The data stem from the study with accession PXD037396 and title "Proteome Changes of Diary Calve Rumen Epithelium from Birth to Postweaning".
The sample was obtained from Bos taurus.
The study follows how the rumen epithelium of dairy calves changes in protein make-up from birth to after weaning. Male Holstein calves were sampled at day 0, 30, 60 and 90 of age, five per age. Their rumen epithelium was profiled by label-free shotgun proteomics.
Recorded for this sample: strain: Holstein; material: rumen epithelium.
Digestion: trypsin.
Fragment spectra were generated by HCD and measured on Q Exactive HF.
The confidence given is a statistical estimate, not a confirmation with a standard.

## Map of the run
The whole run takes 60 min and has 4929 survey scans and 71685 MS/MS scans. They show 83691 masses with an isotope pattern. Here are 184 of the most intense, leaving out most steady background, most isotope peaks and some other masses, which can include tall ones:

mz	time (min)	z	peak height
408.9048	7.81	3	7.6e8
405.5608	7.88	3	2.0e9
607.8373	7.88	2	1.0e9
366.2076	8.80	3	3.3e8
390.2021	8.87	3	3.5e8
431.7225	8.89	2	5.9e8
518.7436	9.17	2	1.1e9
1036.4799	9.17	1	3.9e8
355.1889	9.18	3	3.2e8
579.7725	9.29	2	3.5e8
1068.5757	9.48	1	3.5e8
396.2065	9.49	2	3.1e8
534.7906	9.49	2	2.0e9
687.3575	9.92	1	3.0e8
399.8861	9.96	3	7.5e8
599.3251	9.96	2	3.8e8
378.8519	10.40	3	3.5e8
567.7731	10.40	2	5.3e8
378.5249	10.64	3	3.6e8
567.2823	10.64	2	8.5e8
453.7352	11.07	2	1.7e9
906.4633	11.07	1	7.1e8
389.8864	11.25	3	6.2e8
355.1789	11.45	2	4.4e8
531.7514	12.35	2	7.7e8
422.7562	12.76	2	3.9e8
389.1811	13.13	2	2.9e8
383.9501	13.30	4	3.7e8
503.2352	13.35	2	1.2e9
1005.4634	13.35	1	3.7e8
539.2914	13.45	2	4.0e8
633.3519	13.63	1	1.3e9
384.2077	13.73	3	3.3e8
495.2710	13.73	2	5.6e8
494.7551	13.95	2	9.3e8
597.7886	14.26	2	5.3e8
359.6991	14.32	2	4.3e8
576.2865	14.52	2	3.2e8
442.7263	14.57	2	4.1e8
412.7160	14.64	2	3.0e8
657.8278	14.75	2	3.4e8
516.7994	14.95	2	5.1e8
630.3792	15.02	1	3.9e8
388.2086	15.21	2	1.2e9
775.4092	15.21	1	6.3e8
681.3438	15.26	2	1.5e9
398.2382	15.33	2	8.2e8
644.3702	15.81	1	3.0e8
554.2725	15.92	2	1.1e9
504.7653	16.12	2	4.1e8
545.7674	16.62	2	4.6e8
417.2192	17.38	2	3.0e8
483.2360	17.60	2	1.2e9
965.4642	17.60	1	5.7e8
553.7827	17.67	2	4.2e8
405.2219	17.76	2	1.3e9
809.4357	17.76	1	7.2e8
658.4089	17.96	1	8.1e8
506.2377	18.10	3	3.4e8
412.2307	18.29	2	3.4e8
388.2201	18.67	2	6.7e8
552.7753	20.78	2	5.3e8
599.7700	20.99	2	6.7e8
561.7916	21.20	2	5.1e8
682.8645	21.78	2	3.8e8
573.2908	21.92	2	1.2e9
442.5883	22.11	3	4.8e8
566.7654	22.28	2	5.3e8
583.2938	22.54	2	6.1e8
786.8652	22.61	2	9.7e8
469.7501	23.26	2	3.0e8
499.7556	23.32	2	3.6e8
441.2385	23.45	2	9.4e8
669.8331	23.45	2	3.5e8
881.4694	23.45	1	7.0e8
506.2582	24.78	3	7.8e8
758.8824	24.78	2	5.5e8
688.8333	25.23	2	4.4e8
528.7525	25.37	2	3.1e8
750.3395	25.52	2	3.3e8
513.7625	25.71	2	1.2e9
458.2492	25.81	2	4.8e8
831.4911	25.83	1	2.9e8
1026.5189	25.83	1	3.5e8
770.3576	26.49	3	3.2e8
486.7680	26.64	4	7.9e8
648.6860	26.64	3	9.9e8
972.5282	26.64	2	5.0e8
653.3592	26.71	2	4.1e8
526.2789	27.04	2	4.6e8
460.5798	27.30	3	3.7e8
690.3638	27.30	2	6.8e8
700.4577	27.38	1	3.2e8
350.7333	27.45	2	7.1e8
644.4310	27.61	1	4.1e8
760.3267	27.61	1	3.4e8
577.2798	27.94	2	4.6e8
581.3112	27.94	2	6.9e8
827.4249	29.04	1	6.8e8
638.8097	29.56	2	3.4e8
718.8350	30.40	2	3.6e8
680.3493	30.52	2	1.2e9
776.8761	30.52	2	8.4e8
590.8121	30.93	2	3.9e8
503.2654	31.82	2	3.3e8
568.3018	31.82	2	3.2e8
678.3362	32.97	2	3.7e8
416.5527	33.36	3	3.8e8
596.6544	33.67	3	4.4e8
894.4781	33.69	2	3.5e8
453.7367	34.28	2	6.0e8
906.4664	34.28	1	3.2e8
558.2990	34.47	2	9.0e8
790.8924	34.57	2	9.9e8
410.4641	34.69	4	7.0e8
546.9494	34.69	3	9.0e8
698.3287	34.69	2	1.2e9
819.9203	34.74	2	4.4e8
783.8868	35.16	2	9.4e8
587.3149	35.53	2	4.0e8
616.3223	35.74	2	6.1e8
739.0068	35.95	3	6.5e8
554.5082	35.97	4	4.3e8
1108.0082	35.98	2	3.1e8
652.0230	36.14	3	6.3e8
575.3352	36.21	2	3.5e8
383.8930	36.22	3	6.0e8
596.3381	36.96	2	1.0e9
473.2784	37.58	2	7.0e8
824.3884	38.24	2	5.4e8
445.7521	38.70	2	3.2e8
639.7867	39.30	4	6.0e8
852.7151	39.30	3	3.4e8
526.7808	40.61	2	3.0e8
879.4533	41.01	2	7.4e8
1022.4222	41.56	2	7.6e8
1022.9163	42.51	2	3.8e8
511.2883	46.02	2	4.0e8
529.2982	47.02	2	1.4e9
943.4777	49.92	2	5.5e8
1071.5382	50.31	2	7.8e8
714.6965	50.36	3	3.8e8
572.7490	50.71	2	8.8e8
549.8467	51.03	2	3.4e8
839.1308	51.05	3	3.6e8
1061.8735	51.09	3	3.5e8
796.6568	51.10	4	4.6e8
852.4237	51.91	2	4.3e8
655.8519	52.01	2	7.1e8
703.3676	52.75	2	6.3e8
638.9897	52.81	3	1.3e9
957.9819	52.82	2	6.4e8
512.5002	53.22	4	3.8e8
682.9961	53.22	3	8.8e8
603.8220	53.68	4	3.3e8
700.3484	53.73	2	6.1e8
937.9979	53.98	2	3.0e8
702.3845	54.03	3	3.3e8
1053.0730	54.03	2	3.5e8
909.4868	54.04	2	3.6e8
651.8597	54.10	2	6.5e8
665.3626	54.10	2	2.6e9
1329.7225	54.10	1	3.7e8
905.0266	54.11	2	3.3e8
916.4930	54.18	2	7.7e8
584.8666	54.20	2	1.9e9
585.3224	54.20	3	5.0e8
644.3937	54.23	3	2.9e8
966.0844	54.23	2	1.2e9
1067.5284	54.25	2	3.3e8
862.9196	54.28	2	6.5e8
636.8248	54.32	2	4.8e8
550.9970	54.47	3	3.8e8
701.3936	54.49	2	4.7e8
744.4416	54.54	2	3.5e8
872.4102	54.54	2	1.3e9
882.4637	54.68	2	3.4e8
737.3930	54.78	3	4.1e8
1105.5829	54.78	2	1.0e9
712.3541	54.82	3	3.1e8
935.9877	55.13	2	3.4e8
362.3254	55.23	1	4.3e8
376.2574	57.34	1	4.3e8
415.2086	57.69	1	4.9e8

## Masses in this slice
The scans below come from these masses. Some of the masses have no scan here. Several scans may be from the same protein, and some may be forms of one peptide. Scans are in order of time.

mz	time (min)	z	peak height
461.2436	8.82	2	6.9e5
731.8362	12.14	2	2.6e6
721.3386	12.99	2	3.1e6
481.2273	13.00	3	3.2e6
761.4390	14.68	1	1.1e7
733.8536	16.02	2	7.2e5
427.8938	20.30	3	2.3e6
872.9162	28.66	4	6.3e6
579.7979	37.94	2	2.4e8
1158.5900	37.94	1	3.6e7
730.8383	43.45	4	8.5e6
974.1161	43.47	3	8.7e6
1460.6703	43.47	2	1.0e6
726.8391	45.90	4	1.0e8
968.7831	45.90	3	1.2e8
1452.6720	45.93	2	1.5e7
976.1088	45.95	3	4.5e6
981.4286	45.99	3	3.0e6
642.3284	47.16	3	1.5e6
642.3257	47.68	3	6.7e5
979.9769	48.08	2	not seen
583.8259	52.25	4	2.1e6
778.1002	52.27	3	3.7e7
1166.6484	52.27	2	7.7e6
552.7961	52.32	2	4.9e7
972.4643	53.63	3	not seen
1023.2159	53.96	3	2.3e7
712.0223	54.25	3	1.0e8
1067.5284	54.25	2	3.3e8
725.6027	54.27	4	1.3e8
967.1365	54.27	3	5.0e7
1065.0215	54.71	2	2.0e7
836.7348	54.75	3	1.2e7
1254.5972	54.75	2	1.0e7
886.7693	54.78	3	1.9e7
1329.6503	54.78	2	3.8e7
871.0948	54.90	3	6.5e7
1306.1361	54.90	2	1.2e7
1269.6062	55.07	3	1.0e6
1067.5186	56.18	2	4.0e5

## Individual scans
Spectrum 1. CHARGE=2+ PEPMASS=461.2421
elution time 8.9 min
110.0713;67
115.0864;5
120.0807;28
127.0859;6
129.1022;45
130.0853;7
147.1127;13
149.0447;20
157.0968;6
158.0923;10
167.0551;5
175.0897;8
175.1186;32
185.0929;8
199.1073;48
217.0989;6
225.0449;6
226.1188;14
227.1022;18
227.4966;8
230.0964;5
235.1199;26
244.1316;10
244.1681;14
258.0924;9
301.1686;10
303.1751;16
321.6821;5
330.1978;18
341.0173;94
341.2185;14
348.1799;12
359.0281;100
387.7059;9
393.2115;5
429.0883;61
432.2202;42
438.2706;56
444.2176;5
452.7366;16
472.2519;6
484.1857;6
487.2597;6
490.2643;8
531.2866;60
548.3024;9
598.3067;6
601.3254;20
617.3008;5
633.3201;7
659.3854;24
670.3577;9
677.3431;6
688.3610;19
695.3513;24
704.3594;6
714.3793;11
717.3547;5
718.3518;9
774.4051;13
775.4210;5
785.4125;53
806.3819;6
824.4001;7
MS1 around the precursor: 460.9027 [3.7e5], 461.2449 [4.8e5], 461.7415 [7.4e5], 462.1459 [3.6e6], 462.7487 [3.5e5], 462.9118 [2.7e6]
Annotation:
175.1186,y1
303.1751,y3
432.2202,y4
531.2866,y5
659.3854,y6
330.1978,y6^2+
774.4051,y7
387.7059,y7^2+
490.2643,b4
158.0923,y1-NH3
321.6821,y6-NH3^2+
472.2519,b4-H2O
452.7366,parent-NH3^2+
120.0807,F immonium
Best match: FN(+0.98)KVEAGR
ID confidence: near certain
Other candidates: none
Protein: Hydroxymethylglutaryl-CoA synthase, mitochondrial (HMGCS2, Q2KIE6)

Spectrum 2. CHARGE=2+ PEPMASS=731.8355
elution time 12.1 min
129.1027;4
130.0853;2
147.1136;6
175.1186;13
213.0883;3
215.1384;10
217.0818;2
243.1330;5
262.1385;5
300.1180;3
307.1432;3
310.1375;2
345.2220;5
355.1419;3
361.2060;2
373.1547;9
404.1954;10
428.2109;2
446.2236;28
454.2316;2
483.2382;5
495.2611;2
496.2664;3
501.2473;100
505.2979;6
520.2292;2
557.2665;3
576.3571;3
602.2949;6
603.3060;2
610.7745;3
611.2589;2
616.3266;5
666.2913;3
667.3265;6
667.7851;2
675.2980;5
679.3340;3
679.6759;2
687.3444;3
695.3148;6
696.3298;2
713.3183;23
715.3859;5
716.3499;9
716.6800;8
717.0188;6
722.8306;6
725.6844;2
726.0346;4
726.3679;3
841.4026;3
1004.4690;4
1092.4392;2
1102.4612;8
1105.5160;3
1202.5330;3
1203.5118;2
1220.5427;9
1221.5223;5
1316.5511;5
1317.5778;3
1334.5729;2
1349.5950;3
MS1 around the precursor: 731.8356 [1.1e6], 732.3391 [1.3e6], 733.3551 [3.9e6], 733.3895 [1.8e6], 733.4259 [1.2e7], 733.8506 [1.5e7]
Annotation:
147.1136,y1
262.1385,y2
361.2060,y3
841.4026,y7
1004.4690,y8
1105.5160,y9
1220.5427,y10
610.7745,y10^2+
1349.5950,y11
675.2980,y11^2+
243.1330,b2
483.2382,b8^2+
1102.4612,b9
1316.5511,b11
129.1027,y1-H2O
130.0853,y1-NH3
1202.5330,y10-H2O
1203.5118,y10-NH3
666.2913,y11-H2O^2+
215.1384,a2
722.8306,parent-H2O^2+
Best match: LEDTYTNKDVDK + a sodium ion in place of a proton (+21.982 Da) (site open)
ID confidence: very likely
Other candidates: none
Protein: Hydroxymethylglutaryl-CoA synthase, mitochondrial (HMGCS2, Q2KIE6)

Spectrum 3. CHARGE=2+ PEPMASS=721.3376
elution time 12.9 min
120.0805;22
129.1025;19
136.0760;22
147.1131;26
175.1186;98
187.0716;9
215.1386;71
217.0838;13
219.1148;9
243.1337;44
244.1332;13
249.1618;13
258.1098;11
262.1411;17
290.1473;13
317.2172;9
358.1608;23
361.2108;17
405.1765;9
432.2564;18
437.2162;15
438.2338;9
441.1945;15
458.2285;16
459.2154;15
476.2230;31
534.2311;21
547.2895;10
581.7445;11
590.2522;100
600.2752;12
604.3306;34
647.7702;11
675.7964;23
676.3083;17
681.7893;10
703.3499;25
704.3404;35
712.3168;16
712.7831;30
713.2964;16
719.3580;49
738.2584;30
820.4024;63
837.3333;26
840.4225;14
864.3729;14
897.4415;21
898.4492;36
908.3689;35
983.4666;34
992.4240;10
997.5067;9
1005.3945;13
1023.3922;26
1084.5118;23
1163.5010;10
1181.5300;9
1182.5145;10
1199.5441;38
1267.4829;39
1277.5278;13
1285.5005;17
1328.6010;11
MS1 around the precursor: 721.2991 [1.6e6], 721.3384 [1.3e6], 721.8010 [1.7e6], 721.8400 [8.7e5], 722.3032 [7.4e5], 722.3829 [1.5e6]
Relative to scan 2, the neutral mass is about 21.00 Da lighter. Recurring here: scan 2's b2, y1, y2 and y3. Moved by the same mass, divided by the ion's charge: scan 2's y7 to 820.4024, y8 to 983.4666, y9 to 1084.5118, y10 to 1199.5441, y10^2+ to 600.2752.
Annotation:
147.1131,y1
262.1411,y2
361.2108,y3
604.3306,y5
719.3580,y6
820.4024,y7
983.4666,y8
1084.5118,y9
1199.5441,y10
600.2752,y10^2+
1328.6010,y11
243.1337,b2
358.1608,b3
459.2154,b4
129.1025,y1-H2O
244.1332,y2-H2O
458.2285,y4-H2O
1181.5300,y10-H2O
1182.5145,y10-NH3
441.1945,b4-H2O
1163.5010,b10-NH3
215.1386,a2
136.0760,Y immonium
Best match: LEDTYTN(+0.98)KDVDK
ID confidence: near certain
Other candidates: none
Protein: Hydroxymethylglutaryl-CoA synthase, mitochondrial (HMGCS2, Q2KIE6)

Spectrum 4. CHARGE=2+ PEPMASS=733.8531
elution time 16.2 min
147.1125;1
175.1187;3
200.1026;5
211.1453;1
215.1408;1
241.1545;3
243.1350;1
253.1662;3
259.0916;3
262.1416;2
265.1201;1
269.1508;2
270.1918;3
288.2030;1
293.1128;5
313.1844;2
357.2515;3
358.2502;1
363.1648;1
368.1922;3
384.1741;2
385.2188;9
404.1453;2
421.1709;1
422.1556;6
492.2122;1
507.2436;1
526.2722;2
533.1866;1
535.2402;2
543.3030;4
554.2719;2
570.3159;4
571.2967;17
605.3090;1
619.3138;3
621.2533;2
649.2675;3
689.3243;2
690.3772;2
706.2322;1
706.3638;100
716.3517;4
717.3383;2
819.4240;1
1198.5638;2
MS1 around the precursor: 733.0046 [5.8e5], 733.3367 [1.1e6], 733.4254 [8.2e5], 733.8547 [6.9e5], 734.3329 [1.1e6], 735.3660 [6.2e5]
Annotation:
147.1125,y1
262.1416,y2
819.4240,y7
1198.5638,y10
269.1508,b2
384.1741,b3
241.1545,a2
Best match: (+26.02)-LEDTYTNKDVDK
ID confidence: toss-up
Other candidates: none
Protein: Hydroxymethylglutaryl-CoA synthase, mitochondrial (HMGCS2, Q2KIE6), if the peptide is right

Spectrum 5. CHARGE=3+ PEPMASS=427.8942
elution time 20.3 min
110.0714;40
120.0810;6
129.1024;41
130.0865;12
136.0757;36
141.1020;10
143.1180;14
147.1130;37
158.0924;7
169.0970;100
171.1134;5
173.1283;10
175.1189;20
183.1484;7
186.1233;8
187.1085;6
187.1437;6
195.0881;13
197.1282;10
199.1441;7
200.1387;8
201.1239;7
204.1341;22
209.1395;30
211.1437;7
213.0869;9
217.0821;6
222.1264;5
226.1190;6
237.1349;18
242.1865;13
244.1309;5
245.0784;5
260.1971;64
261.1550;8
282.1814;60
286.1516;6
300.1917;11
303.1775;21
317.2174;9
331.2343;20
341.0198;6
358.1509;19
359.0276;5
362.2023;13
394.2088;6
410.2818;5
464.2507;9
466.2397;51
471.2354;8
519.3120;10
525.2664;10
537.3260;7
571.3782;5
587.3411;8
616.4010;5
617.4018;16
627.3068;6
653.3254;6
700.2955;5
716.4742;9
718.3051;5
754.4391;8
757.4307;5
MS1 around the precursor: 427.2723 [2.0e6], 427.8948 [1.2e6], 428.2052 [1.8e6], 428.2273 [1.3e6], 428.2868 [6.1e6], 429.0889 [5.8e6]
Annotation:
147.1130,y1
261.1550,y2
362.2023,y3
525.2664,y4
171.1134,b2
129.1024,y1-H2O
130.0865,y1-NH3
244.1309,y2-NH3
282.1814,b3-NH3
141.1020,b3-H2O^2+
143.1180,a2
136.0757,Y immonium
Best match: GLKLEDTYTNK
ID confidence: near certain
Other candidates: none
Protein: Hydroxymethylglutaryl-CoA synthase, mitochondrial (HMGCS2, Q2KIE6)

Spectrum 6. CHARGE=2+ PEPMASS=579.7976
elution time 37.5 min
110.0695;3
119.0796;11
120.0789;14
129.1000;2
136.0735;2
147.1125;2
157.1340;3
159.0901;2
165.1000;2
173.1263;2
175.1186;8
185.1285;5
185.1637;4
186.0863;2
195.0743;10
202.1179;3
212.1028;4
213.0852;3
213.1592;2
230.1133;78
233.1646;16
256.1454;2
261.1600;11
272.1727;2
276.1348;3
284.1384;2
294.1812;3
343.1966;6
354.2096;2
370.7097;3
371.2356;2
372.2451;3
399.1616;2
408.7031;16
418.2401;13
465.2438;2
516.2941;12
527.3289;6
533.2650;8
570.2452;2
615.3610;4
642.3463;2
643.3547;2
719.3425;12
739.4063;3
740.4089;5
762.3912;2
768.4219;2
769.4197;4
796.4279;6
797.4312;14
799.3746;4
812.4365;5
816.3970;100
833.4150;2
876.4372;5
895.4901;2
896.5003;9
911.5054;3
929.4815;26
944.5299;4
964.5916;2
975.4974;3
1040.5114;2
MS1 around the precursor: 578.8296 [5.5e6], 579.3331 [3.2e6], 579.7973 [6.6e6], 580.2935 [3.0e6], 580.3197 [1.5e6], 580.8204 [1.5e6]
Annotation:
175.1186,y1
418.2401,y4
533.2650,y5
719.3425,y6
816.3970,y7
408.7031,y7^2+
929.4815,y8
465.2438,y8^2+
230.1133,b2
343.1966,b3
799.3746,y7-NH3
1040.5114,y9-NH3
212.1028,b2-H2O
213.0852,b2-NH3
202.1179,a2
256.1454,int PW-CO
284.1384,int PW
159.0901,W immonium
Best match: TQLPWDSVGR
ID confidence: near certain
Other candidates: none
Protein: Hydroxymethylglutaryl-CoA synthase, mitochondrial (HMGCS2, Q2KIE6)

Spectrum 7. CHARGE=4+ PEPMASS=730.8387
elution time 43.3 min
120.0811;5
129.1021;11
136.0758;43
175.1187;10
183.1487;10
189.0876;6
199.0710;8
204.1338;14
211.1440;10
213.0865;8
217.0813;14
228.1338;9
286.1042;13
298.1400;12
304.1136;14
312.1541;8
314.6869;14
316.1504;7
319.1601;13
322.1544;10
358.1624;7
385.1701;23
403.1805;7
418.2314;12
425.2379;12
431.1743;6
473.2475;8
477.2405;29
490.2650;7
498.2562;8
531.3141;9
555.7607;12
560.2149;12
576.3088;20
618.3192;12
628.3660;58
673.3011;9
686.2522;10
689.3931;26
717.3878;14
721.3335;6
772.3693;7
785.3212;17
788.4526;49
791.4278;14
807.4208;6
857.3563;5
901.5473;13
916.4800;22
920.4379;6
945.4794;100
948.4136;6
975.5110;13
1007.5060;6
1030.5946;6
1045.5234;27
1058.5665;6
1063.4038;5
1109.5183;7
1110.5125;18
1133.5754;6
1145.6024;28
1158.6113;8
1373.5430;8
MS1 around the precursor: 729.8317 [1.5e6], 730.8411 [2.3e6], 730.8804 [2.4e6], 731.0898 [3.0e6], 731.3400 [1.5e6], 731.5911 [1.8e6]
Annotation:
204.1338,y2
319.1601,y3
418.2314,y4
531.3141,y5
628.3660,y6
314.6869,y6^2+
791.4278,y7
1007.5060,y9
686.2522,b6
785.3212,b7
1063.4038,b9
1373.5430,b11
857.3563,b14^2+
129.1021,y1-H2O
1109.5183,y19-NH3^2+
213.0865,b4-H2O^2+
948.4136,b16-H2O^2+
312.1541,int PDV
403.1805,int DVTS
425.2379,int PLVD
120.0811,F immonium
136.0758,Y immonium
Best match: GTHM(+15.99)ENVYDFYKPDVTSEYPLVDGK
ID confidence: near certain
Other candidates: none
Protein: Hydroxymethylglutaryl-CoA synthase, mitochondrial (HMGCS2, Q2KIE6)
Probable second peptide in the scan: SDIDEIVLVGGSTR, charge 2, m/z 730.88; its peaks: y1 175.1187, b3 316.1504, b4 431.1743, y5 477.2405, b5 560.2149, y6 576.3088, b6 673.3011, y7 689.3931, b7 772.3693, y9 901.5473

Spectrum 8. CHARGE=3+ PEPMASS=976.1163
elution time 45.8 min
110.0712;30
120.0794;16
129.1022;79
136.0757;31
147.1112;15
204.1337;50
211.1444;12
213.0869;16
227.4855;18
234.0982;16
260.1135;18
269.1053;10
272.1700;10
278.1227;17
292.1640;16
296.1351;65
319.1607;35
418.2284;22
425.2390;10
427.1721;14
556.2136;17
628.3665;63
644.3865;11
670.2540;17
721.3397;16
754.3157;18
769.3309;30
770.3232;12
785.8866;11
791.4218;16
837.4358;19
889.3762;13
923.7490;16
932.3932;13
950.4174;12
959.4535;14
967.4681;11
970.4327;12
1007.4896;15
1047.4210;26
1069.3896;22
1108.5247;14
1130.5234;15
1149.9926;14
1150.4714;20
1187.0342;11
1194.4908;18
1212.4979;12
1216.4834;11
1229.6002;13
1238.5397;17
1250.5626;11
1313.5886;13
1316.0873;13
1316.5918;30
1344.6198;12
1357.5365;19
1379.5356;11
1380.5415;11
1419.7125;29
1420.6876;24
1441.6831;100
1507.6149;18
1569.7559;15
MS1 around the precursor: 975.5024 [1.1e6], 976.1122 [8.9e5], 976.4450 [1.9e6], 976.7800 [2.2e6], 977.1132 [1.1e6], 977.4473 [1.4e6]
Compared with scan 7, this peptide measures about 6.00 Da heavier. The peaks in common include that scan's y2, y3, y4, y6 and y7.
Annotation:
147.1112,y1
204.1337,y2
319.1607,y3
418.2284,y4
628.3665,y6
791.4218,y7
1130.5234,y10
1229.6002,y11
1344.6198,y12
1441.6831,y13
721.3397,y13^2+
1569.7559,y14
1250.5626,y21^2+
1316.0873,y22^2+
296.1351,b3
427.1721,b4
556.2136,b5
670.2540,b6
769.3309,b7
932.3932,b8
1047.4210,b9
1194.4908,b10
1357.5365,b11
1149.9926,b19^2+
129.1022,y1-H2O
278.1227,b3-H2O
970.4327,parent-NH3^3+
211.1444,int PL
213.0869,int PD
269.1053,int HM
292.1640,int YK
425.2390,int PLVD
110.0712,H immonium
120.0794,F immonium
136.0757,Y immonium
1316.5918,y22^2+ isotope
Best match: GTHMENVYDFYKPDVTSEYPLVDGK with a sodium ion in place of a proton (+21.982 Da) (unlocalised)
ID confidence: very likely
Other candidates: none
Protein: Hydroxymethylglutaryl-CoA synthase, mitochondrial (HMGCS2, Q2KIE6)

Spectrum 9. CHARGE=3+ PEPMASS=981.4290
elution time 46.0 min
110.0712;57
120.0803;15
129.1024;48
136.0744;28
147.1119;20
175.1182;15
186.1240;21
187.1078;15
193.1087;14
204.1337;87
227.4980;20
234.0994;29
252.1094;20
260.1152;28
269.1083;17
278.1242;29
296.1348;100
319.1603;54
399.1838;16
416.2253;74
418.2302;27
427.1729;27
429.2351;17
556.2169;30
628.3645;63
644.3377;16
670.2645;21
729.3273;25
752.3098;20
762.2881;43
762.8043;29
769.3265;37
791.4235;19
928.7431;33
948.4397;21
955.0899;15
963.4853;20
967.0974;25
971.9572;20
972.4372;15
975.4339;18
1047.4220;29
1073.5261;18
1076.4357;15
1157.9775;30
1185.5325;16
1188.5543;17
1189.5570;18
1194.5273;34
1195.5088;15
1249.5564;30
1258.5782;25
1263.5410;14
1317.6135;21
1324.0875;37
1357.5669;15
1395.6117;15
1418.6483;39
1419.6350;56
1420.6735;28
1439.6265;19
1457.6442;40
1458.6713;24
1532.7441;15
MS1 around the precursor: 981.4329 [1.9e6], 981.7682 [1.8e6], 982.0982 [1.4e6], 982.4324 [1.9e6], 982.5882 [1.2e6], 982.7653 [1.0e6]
Compared with scan 8, this peptide measures about 15.94 Da heavier. The peaks in common include that scan's b7, b9, y1, y2, y3, y4, y6 and y7. Moved by the same mass, divided by the ion's charge: scan 8's b19^2+ to 1157.9775, y13 to 1457.6442.
Annotation:
147.1119,y1
204.1337,y2
319.1603,y3
418.2302,y4
628.3645,y6
791.4235,y7
1457.6442,y13
729.3273,y13^2+
948.4397,y16^2+
1258.5782,y21^2+
1324.0875,y22^2+
928.7431,y23^3+
296.1348,b3
427.1729,b4
556.2169,b5
670.2645,b6
769.3265,b7
1047.4220,b9
1357.5669,b11
1076.4357,b18^2+
1157.9775,b19^2+
129.1024,y1-H2O
186.1240,y2-H2O
187.1078,y2-NH3
1439.6265,y13-H2O
1185.5325,y20-NH3^2+
1249.5564,y21-H2O^2+
278.1242,b3-H2O
752.3098,b7-NH3
975.4339,parent-H2O^3+
269.1083,int HM
110.0712,H immonium
120.0803,F immonium
136.0744,Y immonium
Best match: GTHMENVYDFYKPDVTSEYPLVDGK + a calcium ion in place of two protons (+37.947 Da) (site open)
ID confidence: very likely
Other candidates: none
Protein: Hydroxymethylglutaryl-CoA synthase, mitochondrial (HMGCS2, Q2KIE6)

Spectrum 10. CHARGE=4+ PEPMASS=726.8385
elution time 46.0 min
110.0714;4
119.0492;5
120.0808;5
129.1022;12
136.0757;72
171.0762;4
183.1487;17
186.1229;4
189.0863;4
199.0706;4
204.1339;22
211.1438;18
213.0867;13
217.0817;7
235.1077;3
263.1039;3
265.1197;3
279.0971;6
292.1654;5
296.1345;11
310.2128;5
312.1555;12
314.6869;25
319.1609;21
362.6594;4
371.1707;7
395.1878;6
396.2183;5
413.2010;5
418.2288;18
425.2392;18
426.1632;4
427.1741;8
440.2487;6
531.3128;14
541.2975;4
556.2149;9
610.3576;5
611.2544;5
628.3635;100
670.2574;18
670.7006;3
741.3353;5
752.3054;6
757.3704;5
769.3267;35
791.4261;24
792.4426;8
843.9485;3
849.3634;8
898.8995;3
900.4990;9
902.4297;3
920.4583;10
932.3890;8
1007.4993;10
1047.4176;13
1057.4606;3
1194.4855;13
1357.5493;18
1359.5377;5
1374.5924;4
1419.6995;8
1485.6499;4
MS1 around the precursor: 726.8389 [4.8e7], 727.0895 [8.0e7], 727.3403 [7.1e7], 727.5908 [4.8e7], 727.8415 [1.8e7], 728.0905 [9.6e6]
Against scan 7, this peptide measures about 16.00 Da lighter. The peaks in common include scan 7's y2, y3, y4, y5, y6, y6^2+, y7 and y9. Moved by the same mass, divided by the ion's charge: that scan's b6 to 670.2574, b7 to 769.3267, b9 to 1047.4176, b11 to 1357.5493, b14^2+ to 849.3634.
Annotation:
204.1339,y2
319.1609,y3
418.2288,y4
531.3128,y5
628.3635,y6
314.6869,y6^2+
791.4261,y7
396.2183,y7^2+
1007.4993,y9
1419.6995,y13
296.1345,b3
427.1741,b4
556.2149,b5
670.2574,b6
769.3267,b7
932.3890,b8
1047.4176,b9
1194.4855,b10
1357.5493,b11
1485.6499,b12
849.3634,b14^2+
898.8995,b15^2+
1057.4606,b18^2+
129.1022,y1-H2O
186.1229,y2-H2O
610.3576,y6-H2O
752.3054,b7-NH3
741.3353,a7
171.0762,int TS-H2O
183.1487,int PL-CO
189.0863,int TS
199.0706,int SE-H2O
211.1438,int PL
213.0867,int PD
217.0817,int SE
235.1077,int DF-CO
263.1039,int DF
279.0971,int YD
292.1654,int YK
310.2128,int PLV
312.1555,int PDV
413.2010,int PDVT
425.2392,int PLVD
426.1632,int YDF
440.2487,int KPDV
110.0714,H immonium
120.0808,F immonium
136.0757,Y immonium
Best match: GTHMENVYDFYKPDVTSEYPLVDGK
ID confidence: near certain
Other candidates: none
Protein: Hydroxymethylglutaryl-CoA synthase, mitochondrial (HMGCS2, Q2KIE6)

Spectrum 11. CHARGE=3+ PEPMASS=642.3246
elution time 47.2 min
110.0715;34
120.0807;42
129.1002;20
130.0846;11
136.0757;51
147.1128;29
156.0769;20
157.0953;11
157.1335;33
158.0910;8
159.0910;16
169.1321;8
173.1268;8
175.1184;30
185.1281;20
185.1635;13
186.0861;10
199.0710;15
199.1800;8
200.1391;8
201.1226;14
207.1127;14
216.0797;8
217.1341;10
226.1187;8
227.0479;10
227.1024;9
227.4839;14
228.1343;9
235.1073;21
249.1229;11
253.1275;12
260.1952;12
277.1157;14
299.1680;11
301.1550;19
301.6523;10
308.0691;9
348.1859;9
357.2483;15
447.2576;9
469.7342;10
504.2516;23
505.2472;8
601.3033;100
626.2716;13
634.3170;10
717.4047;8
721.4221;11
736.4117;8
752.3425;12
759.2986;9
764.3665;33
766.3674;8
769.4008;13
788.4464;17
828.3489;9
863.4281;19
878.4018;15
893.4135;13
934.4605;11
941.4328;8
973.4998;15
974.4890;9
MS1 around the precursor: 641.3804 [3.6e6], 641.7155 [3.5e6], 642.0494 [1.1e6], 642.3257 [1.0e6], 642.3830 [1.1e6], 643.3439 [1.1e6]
Annotation:
175.1184,y1
504.2516,y5
601.3033,y6
301.1550,y6^2+
764.3665,y7
863.4281,y8
934.4605,y9
235.1073,b2
348.1859,b3
447.2576,b4
878.4018,b8
158.0910,y1-NH3
207.1127,a2
136.0757,Y immonium
Best match: YALVVC(+57.02)GDIAVYPSGNAR
ID confidence: near certain
Other candidates: none
Protein: Hydroxymethylglutaryl-CoA synthase, mitochondrial (HMGCS2, Q2KIE6)

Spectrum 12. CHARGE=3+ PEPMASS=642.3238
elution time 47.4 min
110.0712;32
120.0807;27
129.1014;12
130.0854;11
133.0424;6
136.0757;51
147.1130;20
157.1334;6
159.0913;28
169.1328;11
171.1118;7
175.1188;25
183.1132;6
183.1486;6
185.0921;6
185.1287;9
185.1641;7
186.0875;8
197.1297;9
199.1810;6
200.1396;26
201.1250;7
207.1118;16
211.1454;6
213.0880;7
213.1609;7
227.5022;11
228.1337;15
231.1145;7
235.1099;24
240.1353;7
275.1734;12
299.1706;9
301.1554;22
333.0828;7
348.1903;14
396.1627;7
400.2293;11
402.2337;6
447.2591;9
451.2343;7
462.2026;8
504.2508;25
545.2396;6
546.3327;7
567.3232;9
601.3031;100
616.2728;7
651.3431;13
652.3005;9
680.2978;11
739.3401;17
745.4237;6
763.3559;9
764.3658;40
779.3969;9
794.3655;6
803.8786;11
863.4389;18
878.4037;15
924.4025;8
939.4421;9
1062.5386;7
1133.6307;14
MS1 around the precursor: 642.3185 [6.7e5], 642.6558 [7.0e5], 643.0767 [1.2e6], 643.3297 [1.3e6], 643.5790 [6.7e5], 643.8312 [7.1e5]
Same precursor as scan 11 and at about the same time. The peaks in common include scan 11's b4, b8, y1, y5, y6, y6^2+, y7 and y8.
Annotation:
175.1188,y1
504.2508,y5
601.3031,y6
301.1554,y6^2+
764.3658,y7
863.4389,y8
235.1099,b2
348.1903,b3
447.2591,b4
546.3327,b5
878.4037,b8
207.1118,a2
157.1334,int AL-CO
171.1118,int AV
185.0921,int PS
185.1287,int AL
185.1641,int LV-CO
186.0875,int NA
213.1609,int LV
333.0828,int C(+57.02)GD
133.0424,C(cam) immonium
136.0757,Y immonium
Best match: YALVVC(+57.02)GDIAVYPSGNAR
ID confidence: near certain
Other candidates: none
Protein: Hydroxymethylglutaryl-CoA synthase, mitochondrial (HMGCS2, Q2KIE6)

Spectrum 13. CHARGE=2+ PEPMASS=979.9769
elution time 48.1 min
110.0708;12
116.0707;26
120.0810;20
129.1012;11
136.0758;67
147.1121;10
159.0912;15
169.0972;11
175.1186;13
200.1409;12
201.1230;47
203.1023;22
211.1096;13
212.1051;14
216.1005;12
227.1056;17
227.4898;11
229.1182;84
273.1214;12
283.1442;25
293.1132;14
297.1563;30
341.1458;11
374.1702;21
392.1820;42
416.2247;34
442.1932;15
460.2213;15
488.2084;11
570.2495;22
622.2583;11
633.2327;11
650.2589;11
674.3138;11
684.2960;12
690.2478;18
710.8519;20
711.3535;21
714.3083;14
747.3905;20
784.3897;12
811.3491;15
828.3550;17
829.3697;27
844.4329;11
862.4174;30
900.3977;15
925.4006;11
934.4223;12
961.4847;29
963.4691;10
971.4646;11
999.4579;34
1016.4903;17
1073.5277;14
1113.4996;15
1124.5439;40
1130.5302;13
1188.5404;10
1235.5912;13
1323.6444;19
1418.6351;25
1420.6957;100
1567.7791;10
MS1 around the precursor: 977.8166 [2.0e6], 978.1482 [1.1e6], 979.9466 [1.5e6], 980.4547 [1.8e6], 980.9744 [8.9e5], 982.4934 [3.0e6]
Annotation:
147.1121,y1
747.3905,y6
862.4174,y7
961.4847,y8
1124.5439,y9
1323.6444,y11
1420.6957,y12
710.8519,y12^2+
1567.7791,y13
784.3897,y13^2+
229.1182,b2
392.1820,b3
129.1012,y1-H2O
1235.5912,y10-NH3
211.1096,b2-H2O
374.1702,b3-H2O
201.1230,a2
971.4646,parent-NH3^2+
169.0972,int PA
297.1563,int PAQ
460.2213,int PAQY
674.3138,int PAQYVD
120.0810,F immonium
136.0758,Y immonium
711.3535,y12^2+ isotope
Best match: EVYFPAQYVDQTELEK
ID confidence: near certain
Other candidates: none
Protein: Hydroxymethylglutaryl-CoA synthase, mitochondrial (HMGCS2, Q2KIE6)

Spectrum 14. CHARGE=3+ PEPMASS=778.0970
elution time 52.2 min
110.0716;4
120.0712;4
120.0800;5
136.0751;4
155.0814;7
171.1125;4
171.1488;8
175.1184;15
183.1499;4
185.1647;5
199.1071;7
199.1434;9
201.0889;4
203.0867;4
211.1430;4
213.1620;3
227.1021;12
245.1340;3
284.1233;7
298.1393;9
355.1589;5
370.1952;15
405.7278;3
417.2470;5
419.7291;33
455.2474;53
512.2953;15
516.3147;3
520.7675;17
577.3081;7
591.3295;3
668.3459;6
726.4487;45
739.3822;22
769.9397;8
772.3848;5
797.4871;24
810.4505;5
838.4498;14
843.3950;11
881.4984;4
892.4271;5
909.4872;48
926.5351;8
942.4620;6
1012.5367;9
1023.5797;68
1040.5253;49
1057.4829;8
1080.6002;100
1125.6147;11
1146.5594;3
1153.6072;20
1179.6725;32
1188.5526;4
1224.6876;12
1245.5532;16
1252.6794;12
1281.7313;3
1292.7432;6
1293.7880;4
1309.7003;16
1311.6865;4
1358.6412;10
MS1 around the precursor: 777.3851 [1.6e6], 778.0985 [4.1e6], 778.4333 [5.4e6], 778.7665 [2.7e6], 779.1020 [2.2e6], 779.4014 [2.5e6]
Annotation:
175.1184,y1
417.2470,y3
516.3147,y4
726.4487,y6
797.4871,y7
926.5351,y8
1023.5797,y9
512.2953,y9^2+
1080.6002,y10
1179.6725,y11
1292.7432,y12
668.3459,b8
739.3822,b9
370.1952,b9^2+
838.4498,b10
419.7291,b10^2+
909.4872,b11
455.2474,b11^2+
1040.5253,b12
520.7675,b12^2+
1153.6072,b13
577.3081,b13^2+
1252.6794,b14
1309.7003,b15
810.4505,a10
881.4984,a11
1012.5367,a12
1125.6147,a13
1224.6876,a14
155.0814,int GP
171.1125,int AV
183.1499,int PL-CO
199.1071,int PT
211.1430,int PL
227.1021,int PE
284.1233,int GPE
298.1393,int PEA
355.1589,int GPEA
Best match: ARPTGGAGAVAMLVGPEAPLVLER
ID confidence: near certain
Other candidates: none
Protein: Hydroxymethylglutaryl-CoA synthase, mitochondrial (HMGCS2, Q2KIE6)

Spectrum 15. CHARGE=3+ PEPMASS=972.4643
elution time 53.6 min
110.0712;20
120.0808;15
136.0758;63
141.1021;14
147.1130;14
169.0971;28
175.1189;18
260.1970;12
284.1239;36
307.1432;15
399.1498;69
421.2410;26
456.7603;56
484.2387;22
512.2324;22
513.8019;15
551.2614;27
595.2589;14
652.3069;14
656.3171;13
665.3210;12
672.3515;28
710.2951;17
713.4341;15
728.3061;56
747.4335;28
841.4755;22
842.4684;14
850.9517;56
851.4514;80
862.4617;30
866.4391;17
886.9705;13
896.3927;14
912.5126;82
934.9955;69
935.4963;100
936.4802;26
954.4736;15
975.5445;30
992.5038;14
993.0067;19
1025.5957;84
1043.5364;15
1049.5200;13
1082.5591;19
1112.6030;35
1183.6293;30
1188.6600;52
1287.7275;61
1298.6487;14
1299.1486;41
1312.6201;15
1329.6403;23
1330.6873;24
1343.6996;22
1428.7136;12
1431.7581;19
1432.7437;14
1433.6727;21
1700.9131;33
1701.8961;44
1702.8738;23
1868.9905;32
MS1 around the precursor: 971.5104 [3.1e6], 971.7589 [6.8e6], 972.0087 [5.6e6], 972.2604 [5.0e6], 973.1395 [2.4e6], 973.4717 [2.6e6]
Annotation:
147.1130,y1
307.1432,y2
551.2614,y4
652.3069,y5
1049.5200,y8
1329.6403,b12
665.3210,b12^2+
1428.7136,b13
1082.5591,b10-NH3
1312.6201,b12-NH3
656.3171,b12-H2O^2+
110.0712,H immonium
120.0808,F immonium
136.0758,Y immonium
Best match: QAGIDRPFTLDDVQYM(+15.99)IFHTPFC(+57.02)K
ID confidence: very likely
Other candidates: none
Protein: Hydroxymethylglutaryl-CoA synthase, mitochondrial (HMGCS2, Q2KIE6)

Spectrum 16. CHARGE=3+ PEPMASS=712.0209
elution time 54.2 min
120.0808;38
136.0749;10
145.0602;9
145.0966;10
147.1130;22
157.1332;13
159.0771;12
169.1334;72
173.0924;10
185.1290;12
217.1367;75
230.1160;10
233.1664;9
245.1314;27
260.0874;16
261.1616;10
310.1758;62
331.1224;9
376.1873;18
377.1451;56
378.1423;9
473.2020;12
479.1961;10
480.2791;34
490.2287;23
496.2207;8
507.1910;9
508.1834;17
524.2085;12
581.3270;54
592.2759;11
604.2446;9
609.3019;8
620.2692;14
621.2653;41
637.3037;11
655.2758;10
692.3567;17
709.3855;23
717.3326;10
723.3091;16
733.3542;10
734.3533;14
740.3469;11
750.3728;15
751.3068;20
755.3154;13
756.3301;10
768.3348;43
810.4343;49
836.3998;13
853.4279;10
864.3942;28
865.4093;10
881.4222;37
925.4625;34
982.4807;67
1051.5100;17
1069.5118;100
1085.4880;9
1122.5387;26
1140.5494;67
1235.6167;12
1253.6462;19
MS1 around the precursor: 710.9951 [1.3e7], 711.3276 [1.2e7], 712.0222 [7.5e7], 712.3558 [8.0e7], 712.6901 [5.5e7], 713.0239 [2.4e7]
Annotation:
147.1130,y1
310.1758,y2
480.2791,y4
581.3270,y5
709.3855,y6
810.4343,y7
925.4625,y8
982.4807,y9
1069.5118,y10
1140.5494,y11
1253.6462,y12
245.1314,b2
621.2653,b5
768.3348,b6
881.4222,b7
692.3567,y6-NH3
1051.5100,y10-H2O
1122.5387,y11-H2O
1235.6167,y12-H2O
604.2446,b5-NH3
751.3068,b6-NH3
864.3942,b7-NH3
217.1367,a2
853.4279,a7
145.0602,int SG
157.1332,int LA-CO
159.0771,int AS
185.1290,int LA
260.0874,int SGD
331.1224,int ASGD
376.1873,int DFL
377.1451,int FND
490.2287,int NDFL
508.1834,int MFND
524.2085,int FNDF
120.0808,F immonium
136.0749,Y immonium
Best match: LMFNDFLLASGDTQTGIYK
ID confidence: near certain
Other candidates: none
Protein: Hydroxymethylglutaryl-CoA synthase, mitochondrial (HMGCS2, Q2KIE6)

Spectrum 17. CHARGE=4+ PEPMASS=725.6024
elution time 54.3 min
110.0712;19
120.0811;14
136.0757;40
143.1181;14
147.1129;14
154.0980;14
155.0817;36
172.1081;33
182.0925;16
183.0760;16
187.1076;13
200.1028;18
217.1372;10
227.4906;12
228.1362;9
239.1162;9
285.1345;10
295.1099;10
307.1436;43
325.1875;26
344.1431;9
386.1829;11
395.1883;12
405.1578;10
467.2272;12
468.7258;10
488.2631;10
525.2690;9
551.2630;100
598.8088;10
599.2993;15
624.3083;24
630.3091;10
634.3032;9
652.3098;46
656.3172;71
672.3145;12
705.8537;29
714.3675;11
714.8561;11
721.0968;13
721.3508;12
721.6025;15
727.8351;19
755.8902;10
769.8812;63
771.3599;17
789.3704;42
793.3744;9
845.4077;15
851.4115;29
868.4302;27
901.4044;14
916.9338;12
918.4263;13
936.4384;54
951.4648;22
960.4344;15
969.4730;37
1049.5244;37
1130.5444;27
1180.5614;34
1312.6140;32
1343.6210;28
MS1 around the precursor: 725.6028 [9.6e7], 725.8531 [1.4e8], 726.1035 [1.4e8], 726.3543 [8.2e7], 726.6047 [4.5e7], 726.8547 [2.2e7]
Relative to scan 15, this peptide measures about 15.99 Da lighter. The peaks in common include scan 15's y1, y2, y4, y5 and y8.
Annotation:
147.1129,y1
307.1436,y2
551.2630,y4
652.3098,y5
789.3704,y6
395.1883,y6^2+
936.4384,y7
468.7258,y7^2+
1049.5244,y8
525.2690,y8^2+
1180.5614,y9
1343.6210,y10
672.3145,y10^2+
721.3508,y17^3+
200.1028,b2
714.8561,b13^2+
918.4263,b23^3+
634.3032,y5-H2O
771.3599,y6-H2O
386.1829,y6-H2O^2+
727.8351,y11-NH3^2+
182.0925,b2-H2O
183.0760,b2-NH3
239.1162,b3-H2O
467.2272,b5-H2O
624.3083,b6-NH3
868.4302,b8-NH3
969.4730,b9-NH3
598.8088,b11-H2O^2+
599.2993,b11-NH3^2+
1312.6140,b12-NH3
656.3172,b12-H2O^2+
705.8537,b13-H2O^2+
769.8812,b14-H2O^2+
851.4115,b15-H2O^2+
916.9338,b16-H2O^2+
172.1081,a2
721.0968,parent-H2O^4+
228.1362,int VQ
285.1345,int FH
295.1099,int YM
344.1431,int LDD
405.1578,int PFC(+57.02)
110.0712,H immonium
120.0811,F immonium
136.0757,Y immonium
Best match: QAGIDRPFTLDDVQYMIFHTPFC(+57.02)K
ID confidence: near certain
Other candidates: none
Protein: Hydroxymethylglutaryl-CoA synthase, mitochondrial (HMGCS2, Q2KIE6)

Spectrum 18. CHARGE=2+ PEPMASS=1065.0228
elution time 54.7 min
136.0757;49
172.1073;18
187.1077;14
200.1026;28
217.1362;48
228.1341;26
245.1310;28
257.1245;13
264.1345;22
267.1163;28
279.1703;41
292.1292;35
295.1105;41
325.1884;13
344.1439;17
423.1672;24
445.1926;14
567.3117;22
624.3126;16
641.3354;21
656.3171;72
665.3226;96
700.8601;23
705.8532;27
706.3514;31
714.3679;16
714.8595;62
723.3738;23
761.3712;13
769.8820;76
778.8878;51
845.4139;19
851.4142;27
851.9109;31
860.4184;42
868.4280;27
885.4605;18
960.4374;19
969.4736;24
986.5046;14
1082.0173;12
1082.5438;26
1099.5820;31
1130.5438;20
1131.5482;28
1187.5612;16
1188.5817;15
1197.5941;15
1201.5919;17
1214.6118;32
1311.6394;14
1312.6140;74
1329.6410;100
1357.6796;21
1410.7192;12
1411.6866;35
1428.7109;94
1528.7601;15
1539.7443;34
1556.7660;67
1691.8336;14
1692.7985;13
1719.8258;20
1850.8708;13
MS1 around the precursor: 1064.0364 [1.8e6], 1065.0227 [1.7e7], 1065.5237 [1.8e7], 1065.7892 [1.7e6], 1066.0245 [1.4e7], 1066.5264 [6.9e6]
Compared with scan 17, this peptide measures about 770.35 Da lighter. Shared peaks include that scan's b2 and b13^2+. Moved by the same mass: that scan's y8 to 279.1703 (y2 here).
Annotation:
279.1703,y2
200.1026,b2
257.1245,b3
641.3354,b6
885.4605,b8
986.5046,b9
1099.5820,b10
1214.6118,b11
1329.6410,b12
665.3226,b12^2+
1428.7109,b13
714.8595,b13^2+
1556.7660,b14
778.8878,b14^2+
1719.8258,b15
860.4184,b15^2+
1850.8708,b16
624.3126,b6-NH3
868.4280,b8-NH3
969.4736,b9-NH3
1197.5941,b11-NH3
1311.6394,b12-H2O
1312.6140,b12-NH3
656.3171,b12-H2O^2+
1411.6866,b13-NH3
705.8532,b13-H2O^2+
706.3514,b13-NH3^2+
1539.7443,b14-NH3
769.8820,b14-H2O^2+
851.4142,b15-H2O^2+
851.9109,b15-NH3^2+
172.1073,a2
1691.8336,a15
217.1362,int MI-CO
228.1341,int VQ
245.1310,int MI
264.1345,int QY-CO
267.1163,int YM-CO
292.1292,int QY
295.1105,int YM
344.1439,int LDD
423.1672,int QYM
445.1926,int TLDD
136.0757,Y immonium
Best match: QAGIDRPFTLDDVQYMIF
ID confidence: near certain
Other candidates: none
Protein: Hydroxymethylglutaryl-CoA synthase, mitochondrial (HMGCS2, Q2KIE6)

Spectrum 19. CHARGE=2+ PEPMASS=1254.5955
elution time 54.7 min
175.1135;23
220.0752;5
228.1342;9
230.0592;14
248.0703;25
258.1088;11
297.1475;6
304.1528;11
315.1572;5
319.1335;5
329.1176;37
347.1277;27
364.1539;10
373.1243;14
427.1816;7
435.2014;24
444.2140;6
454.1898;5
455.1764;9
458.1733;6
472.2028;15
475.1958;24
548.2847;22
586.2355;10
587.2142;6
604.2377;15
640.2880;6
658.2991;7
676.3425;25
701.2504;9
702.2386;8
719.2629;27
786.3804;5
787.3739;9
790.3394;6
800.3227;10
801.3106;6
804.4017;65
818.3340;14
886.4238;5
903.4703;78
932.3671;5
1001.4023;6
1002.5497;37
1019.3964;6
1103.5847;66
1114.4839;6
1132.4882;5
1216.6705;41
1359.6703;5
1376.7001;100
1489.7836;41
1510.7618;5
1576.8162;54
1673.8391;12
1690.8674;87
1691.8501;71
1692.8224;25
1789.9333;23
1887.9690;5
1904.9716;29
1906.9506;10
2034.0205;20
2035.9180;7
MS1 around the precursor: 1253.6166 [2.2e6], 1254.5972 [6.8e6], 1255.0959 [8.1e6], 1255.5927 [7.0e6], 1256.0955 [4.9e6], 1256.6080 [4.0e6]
Annotation:
435.2014,y3
548.2847,y4
676.3425,y5
804.4017,y6
903.4703,y7
1103.5847,y9
1216.6705,y10
1376.7001,y11
1489.7836,y12
1576.8162,y13
1690.8674,y14
1789.9333,y15
248.0703,b2
475.1958,b4
604.2377,b5
719.2629,b6
818.3340,b7
1132.4882,b10
787.3739,y6-NH3
1359.6703,y11-NH3
1673.8391,y14-NH3
230.0592,b2-H2O
458.1733,b4-NH3
587.2142,b5-NH3
701.2504,b6-H2O
702.2386,b6-NH3
800.3227,b7-H2O
801.3106,b7-NH3
1001.4023,b9-H2O
1114.4839,b10-H2O
220.0752,a2
790.3394,a7
228.1342,int VQ
258.1088,int QE
472.2028,int VQED
Best match: C(+57.02)SVQEDVNSLC(+57.02)LTVVQQLMER
ID confidence: near certain
Other candidates: none
Protein: Hydroxymethylglutaryl-CoA synthase, mitochondrial (HMGCS2, Q2KIE6)

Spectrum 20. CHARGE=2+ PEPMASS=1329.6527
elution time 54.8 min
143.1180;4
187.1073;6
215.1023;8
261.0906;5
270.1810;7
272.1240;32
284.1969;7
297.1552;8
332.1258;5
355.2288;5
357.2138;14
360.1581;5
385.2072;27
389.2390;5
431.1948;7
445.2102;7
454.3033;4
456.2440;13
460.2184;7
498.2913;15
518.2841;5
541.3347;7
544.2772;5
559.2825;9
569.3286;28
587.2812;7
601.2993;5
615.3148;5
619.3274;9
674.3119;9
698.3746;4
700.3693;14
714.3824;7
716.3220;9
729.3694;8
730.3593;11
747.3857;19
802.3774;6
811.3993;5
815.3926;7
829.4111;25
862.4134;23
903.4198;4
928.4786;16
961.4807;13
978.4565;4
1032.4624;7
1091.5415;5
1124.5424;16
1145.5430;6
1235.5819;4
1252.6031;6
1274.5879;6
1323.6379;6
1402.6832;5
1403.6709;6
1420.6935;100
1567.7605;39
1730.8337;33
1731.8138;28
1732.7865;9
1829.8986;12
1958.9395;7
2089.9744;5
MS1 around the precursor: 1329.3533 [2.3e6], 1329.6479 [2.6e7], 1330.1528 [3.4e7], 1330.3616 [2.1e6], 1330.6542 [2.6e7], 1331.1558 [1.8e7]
Against scan 13, this peptide measures about 699.35 Da heavier. Recurring here: that scan's y6, y7, y8, y9, y11, y12 and y13. Shifted by that mass: scan 13's b2 to 928.4786 (b9 here), b3 to 1091.5415 (b10 here).
Annotation:
389.2390,y3
518.2841,y4
619.3274,y5
747.3857,y6
862.4134,y7
961.4807,y8
1124.5424,y9
1252.6031,y10
1323.6379,y11
1420.6935,y12
1567.7605,y13
1730.8337,y14
1829.8986,y15
1958.9395,y16
2089.9744,y17
215.1023,b2
272.1240,b3
385.2072,b4
498.2913,b5
569.3286,b6
700.3693,b7
829.4111,b8
928.4786,b9
1091.5415,b10
729.3694,y6-H2O
730.3593,y6-NH3
1235.5819,y10-NH3
1402.6832,y12-H2O
1403.6709,y12-NH3
811.3993,b8-H2O
187.1073,a2
357.2138,a4
541.3347,a6
261.0906,int ME
270.1810,int VGI
284.1969,int GIL
297.1552,int PAQ
332.1258,int AME
360.1581,int MEV
431.1948,int AMEV
445.2102,int LAME
460.2184,int PAQY
559.2825,int PAQYV
674.3119,int PAQYVD
Best match: DVGILAMEVYFPAQYVDQTELEK
ID confidence: near certain
Other candidates: none
Protein: Hydroxymethylglutaryl-CoA synthase, mitochondrial (HMGCS2, Q2KIE6)

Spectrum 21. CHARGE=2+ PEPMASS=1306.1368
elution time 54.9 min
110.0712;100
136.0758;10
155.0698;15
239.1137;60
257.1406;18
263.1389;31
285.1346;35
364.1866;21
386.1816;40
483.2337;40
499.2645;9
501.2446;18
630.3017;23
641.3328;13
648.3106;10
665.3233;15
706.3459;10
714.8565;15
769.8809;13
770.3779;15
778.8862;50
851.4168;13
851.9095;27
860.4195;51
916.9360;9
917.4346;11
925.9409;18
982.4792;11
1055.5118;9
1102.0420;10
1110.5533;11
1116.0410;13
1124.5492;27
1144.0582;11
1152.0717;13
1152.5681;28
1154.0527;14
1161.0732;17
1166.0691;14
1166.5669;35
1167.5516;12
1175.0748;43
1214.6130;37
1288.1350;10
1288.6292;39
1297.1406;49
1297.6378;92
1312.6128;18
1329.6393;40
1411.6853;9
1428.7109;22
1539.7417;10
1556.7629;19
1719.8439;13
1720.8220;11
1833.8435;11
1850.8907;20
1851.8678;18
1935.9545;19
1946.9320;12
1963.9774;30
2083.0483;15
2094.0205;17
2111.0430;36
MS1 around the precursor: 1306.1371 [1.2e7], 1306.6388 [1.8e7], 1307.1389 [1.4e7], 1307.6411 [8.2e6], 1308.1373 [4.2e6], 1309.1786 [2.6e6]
Compared with scan 17, the neutral mass is about 288.12 Da lighter. Shared peaks include that scan's b13^2+. Moved by the same mass: scan 17's y4 to 263.1389 (y2 here), y5 to 364.1866 (y3 here), y6 to 501.2446 (y4 here), y7 to 648.3106 (y5 here), y10 to 1055.5118 (y8 here).
Annotation:
263.1389,y2
364.1866,y3
501.2446,y4
648.3106,y5
1055.5118,y8
641.3328,b6
1214.6130,b11
1329.6393,b12
665.3233,b12^2+
1428.7109,b13
714.8565,b13^2+
1556.7629,b14
778.8862,b14^2+
1719.8439,b15
860.4195,b15^2+
1850.8907,b16
925.9409,b16^2+
1963.9774,b17
982.4792,b17^2+
2111.0430,b18
1124.5492,b19^2+
1175.0748,b20^2+
483.2337,y4-H2O
630.3017,y5-H2O
239.1137,b3-H2O
1312.6128,b12-NH3
1411.6853,b13-NH3
706.3459,b13-NH3^2+
1539.7417,b14-NH3
769.8809,b14-H2O^2+
770.3779,b14-NH3^2+
851.4168,b15-H2O^2+
851.9095,b15-NH3^2+
1833.8435,b16-NH3
916.9360,b16-H2O^2+
917.4346,b16-NH3^2+
1946.9320,b17-NH3
2094.0205,b18-NH3
1116.0410,b19-NH3^2+
1166.0691,b20-H2O^2+
1166.5669,b20-NH3^2+
1935.9545,a17
1297.1406,parent-H2O^2+
1297.6378,parent-NH3^2+
257.1406,int FH-CO
285.1346,int FH
386.1816,int FHT
499.2645,int IFHT
110.0712,H immonium
136.0758,Y immonium
Best match: QAGIDRPFTLDDVQYMIFHTPF
ID confidence: near certain
Other candidates: none
Protein: Hydroxymethylglutaryl-CoA synthase, mitochondrial (HMGCS2, Q2KIE6)

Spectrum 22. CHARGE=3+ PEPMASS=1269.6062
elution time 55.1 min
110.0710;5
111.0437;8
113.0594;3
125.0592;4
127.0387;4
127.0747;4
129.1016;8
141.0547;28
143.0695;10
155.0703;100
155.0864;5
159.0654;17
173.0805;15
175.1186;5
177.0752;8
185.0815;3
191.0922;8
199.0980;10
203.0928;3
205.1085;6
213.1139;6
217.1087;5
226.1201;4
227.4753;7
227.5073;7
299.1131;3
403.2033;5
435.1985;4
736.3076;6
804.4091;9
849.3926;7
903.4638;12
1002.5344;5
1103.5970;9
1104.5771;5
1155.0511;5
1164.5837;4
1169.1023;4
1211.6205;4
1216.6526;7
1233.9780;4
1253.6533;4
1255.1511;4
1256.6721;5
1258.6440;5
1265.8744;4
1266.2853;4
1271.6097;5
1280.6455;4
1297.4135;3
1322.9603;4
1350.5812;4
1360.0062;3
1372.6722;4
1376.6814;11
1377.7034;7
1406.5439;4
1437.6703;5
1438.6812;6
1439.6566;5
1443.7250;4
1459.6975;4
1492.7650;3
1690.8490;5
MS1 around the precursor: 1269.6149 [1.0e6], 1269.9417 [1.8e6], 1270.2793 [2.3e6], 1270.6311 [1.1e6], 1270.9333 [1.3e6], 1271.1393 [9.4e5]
Compared with scan 19, the neutral mass is about 1298.62 Da heavier. The peaks in common include that scan's y3, y6, y7, y9, y10, y11 and y14.
Annotation:
175.1186,y1
435.1985,y3
804.4091,y6
903.4638,y7
1002.5344,y8
1103.5970,y9
1216.6526,y10
1376.6814,y11
1690.8490,y14
403.2033,b4-H2O
Best match: YTVGLGQTQM(+15.99)GFC(+57.02)SVQEDVNSLC(+57.02)LTVVQQLMER
ID confidence: very likely
Other candidates: none
Protein: Hydroxymethylglutaryl-CoA synthase, mitochondrial (HMGCS2, Q2KIE6)

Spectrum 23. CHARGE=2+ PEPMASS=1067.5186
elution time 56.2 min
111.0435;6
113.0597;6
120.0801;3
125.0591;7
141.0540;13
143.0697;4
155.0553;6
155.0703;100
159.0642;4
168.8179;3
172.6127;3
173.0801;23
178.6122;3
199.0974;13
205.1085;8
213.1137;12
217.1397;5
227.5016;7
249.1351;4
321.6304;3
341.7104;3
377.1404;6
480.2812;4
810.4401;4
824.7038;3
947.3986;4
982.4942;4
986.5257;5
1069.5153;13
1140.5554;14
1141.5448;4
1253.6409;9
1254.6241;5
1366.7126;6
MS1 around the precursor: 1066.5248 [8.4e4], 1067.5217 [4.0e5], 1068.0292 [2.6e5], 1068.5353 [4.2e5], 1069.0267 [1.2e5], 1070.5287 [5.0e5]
Same neutral mass as scan 16, in a different charge state, but 2 min later. The peaks in common include that scan's y4, y7, y9, y10, y11 and y12.
Annotation:
480.2812,y4
810.4401,y7
982.4942,y9
1069.5153,y10
1140.5554,y11
1253.6409,y12
1366.7126,y13
217.1397,a2
120.0801,F immonium
Best match: LMFNDFLLASGDTQTGIYK
ID confidence: very likely
Other candidates: none
Protein: Hydroxymethylglutaryl-CoA synthase, mitochondrial (HMGCS2, Q2KIE6)

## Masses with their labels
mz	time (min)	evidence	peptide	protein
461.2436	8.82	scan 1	FN(+0.98)KVEAGR	HMGCS2
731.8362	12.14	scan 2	LEDTYTNKDVDK with a sodium ion in place of a proton (+21.982 Da) (unlocalised)	HMGCS2
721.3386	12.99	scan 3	LEDTYTN(+0.98)KDVDK	HMGCS2
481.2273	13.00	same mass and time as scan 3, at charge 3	LEDTYTN(+0.98)KDVDK	HMGCS2
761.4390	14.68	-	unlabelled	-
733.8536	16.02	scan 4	(+26.02)-LEDTYTNKDVDK (only a guess)	HMGCS2, if the peptide is right
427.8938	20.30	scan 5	GLKLEDTYTNK	HMGCS2
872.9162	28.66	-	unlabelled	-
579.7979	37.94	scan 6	TQLPWDSVGR	HMGCS2
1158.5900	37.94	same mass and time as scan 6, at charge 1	TQLPWDSVGR	HMGCS2
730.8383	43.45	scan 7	GTHM(+15.99)ENVYDFYKPDVTSEYPLVDGK	HMGCS2
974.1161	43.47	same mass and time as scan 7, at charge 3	GTHM(+15.99)ENVYDFYKPDVTSEYPLVDGK	HMGCS2
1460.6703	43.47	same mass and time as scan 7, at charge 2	GTHM(+15.99)ENVYDFYKPDVTSEYPLVDGK	HMGCS2
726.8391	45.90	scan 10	GTHMENVYDFYKPDVTSEYPLVDGK	HMGCS2
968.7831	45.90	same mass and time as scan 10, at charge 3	GTHMENVYDFYKPDVTSEYPLVDGK	HMGCS2
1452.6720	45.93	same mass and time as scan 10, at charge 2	GTHMENVYDFYKPDVTSEYPLVDGK	HMGCS2
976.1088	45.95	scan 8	GTHMENVYDFYKPDVTSEYPLVDGK, carrying a sodium ion in place of a proton (+21.982 Da) at an undetermined site	HMGCS2
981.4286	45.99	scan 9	GTHMENVYDFYKPDVTSEYPLVDGK plus a calcium ion in place of two protons (+37.947 Da), site not determined	HMGCS2
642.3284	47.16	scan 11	YALVVC(+57.02)GDIAVYPSGNAR	HMGCS2
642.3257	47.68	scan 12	YALVVC(+57.02)GDIAVYPSGNAR	HMGCS2
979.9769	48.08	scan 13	EVYFPAQYVDQTELEK	HMGCS2
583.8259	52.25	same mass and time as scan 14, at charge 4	ARPTGGAGAVAMLVGPEAPLVLER	HMGCS2
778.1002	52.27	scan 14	ARPTGGAGAVAMLVGPEAPLVLER	HMGCS2
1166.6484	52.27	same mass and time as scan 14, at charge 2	ARPTGGAGAVAMLVGPEAPLVLER	HMGCS2
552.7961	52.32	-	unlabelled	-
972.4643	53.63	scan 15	QAGIDRPFTLDDVQYM(+15.99)IFHTPFC(+57.02)K	HMGCS2
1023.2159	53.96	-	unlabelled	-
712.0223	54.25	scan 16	LMFNDFLLASGDTQTGIYK	HMGCS2
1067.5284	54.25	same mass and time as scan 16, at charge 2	LMFNDFLLASGDTQTGIYK	HMGCS2
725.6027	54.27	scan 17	QAGIDRPFTLDDVQYMIFHTPFC(+57.02)K	HMGCS2
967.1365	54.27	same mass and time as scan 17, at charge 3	QAGIDRPFTLDDVQYMIFHTPFC(+57.02)K	HMGCS2
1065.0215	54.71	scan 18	QAGIDRPFTLDDVQYMIF	HMGCS2
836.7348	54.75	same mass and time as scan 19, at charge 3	C(+57.02)SVQEDVNSLC(+57.02)LTVVQQLMER	HMGCS2
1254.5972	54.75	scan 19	C(+57.02)SVQEDVNSLC(+57.02)LTVVQQLMER	HMGCS2
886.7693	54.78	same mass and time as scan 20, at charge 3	DVGILAMEVYFPAQYVDQTELEK	HMGCS2
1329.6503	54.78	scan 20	DVGILAMEVYFPAQYVDQTELEK	HMGCS2
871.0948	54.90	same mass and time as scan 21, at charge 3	QAGIDRPFTLDDVQYMIFHTPF	HMGCS2
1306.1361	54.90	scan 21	QAGIDRPFTLDDVQYMIFHTPF	HMGCS2
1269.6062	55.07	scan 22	YTVGLGQTQM(+15.99)GFC(+57.02)SVQEDVNSLC(+57.02)LTVVQQLMER	HMGCS2
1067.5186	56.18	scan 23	LMFNDFLLASGDTQTGIYK	HMGCS2

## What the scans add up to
- Scans 1, 2, 3, 5, 6, 7, 8, 9, 10, 11, 12, 13, 14, 15, 16, 17, 18, 19, 20, 21, 22 and 23: 15 peptides of Hydroxymethylglutaryl-CoA synthase, mitochondrial (HMGCS2, Q2KIE6). These scans cover residues 53-126, 189-228, 232-256, 283-306, 315-333 and 340-354 of its 508 residues. Scan 4 may belong here too.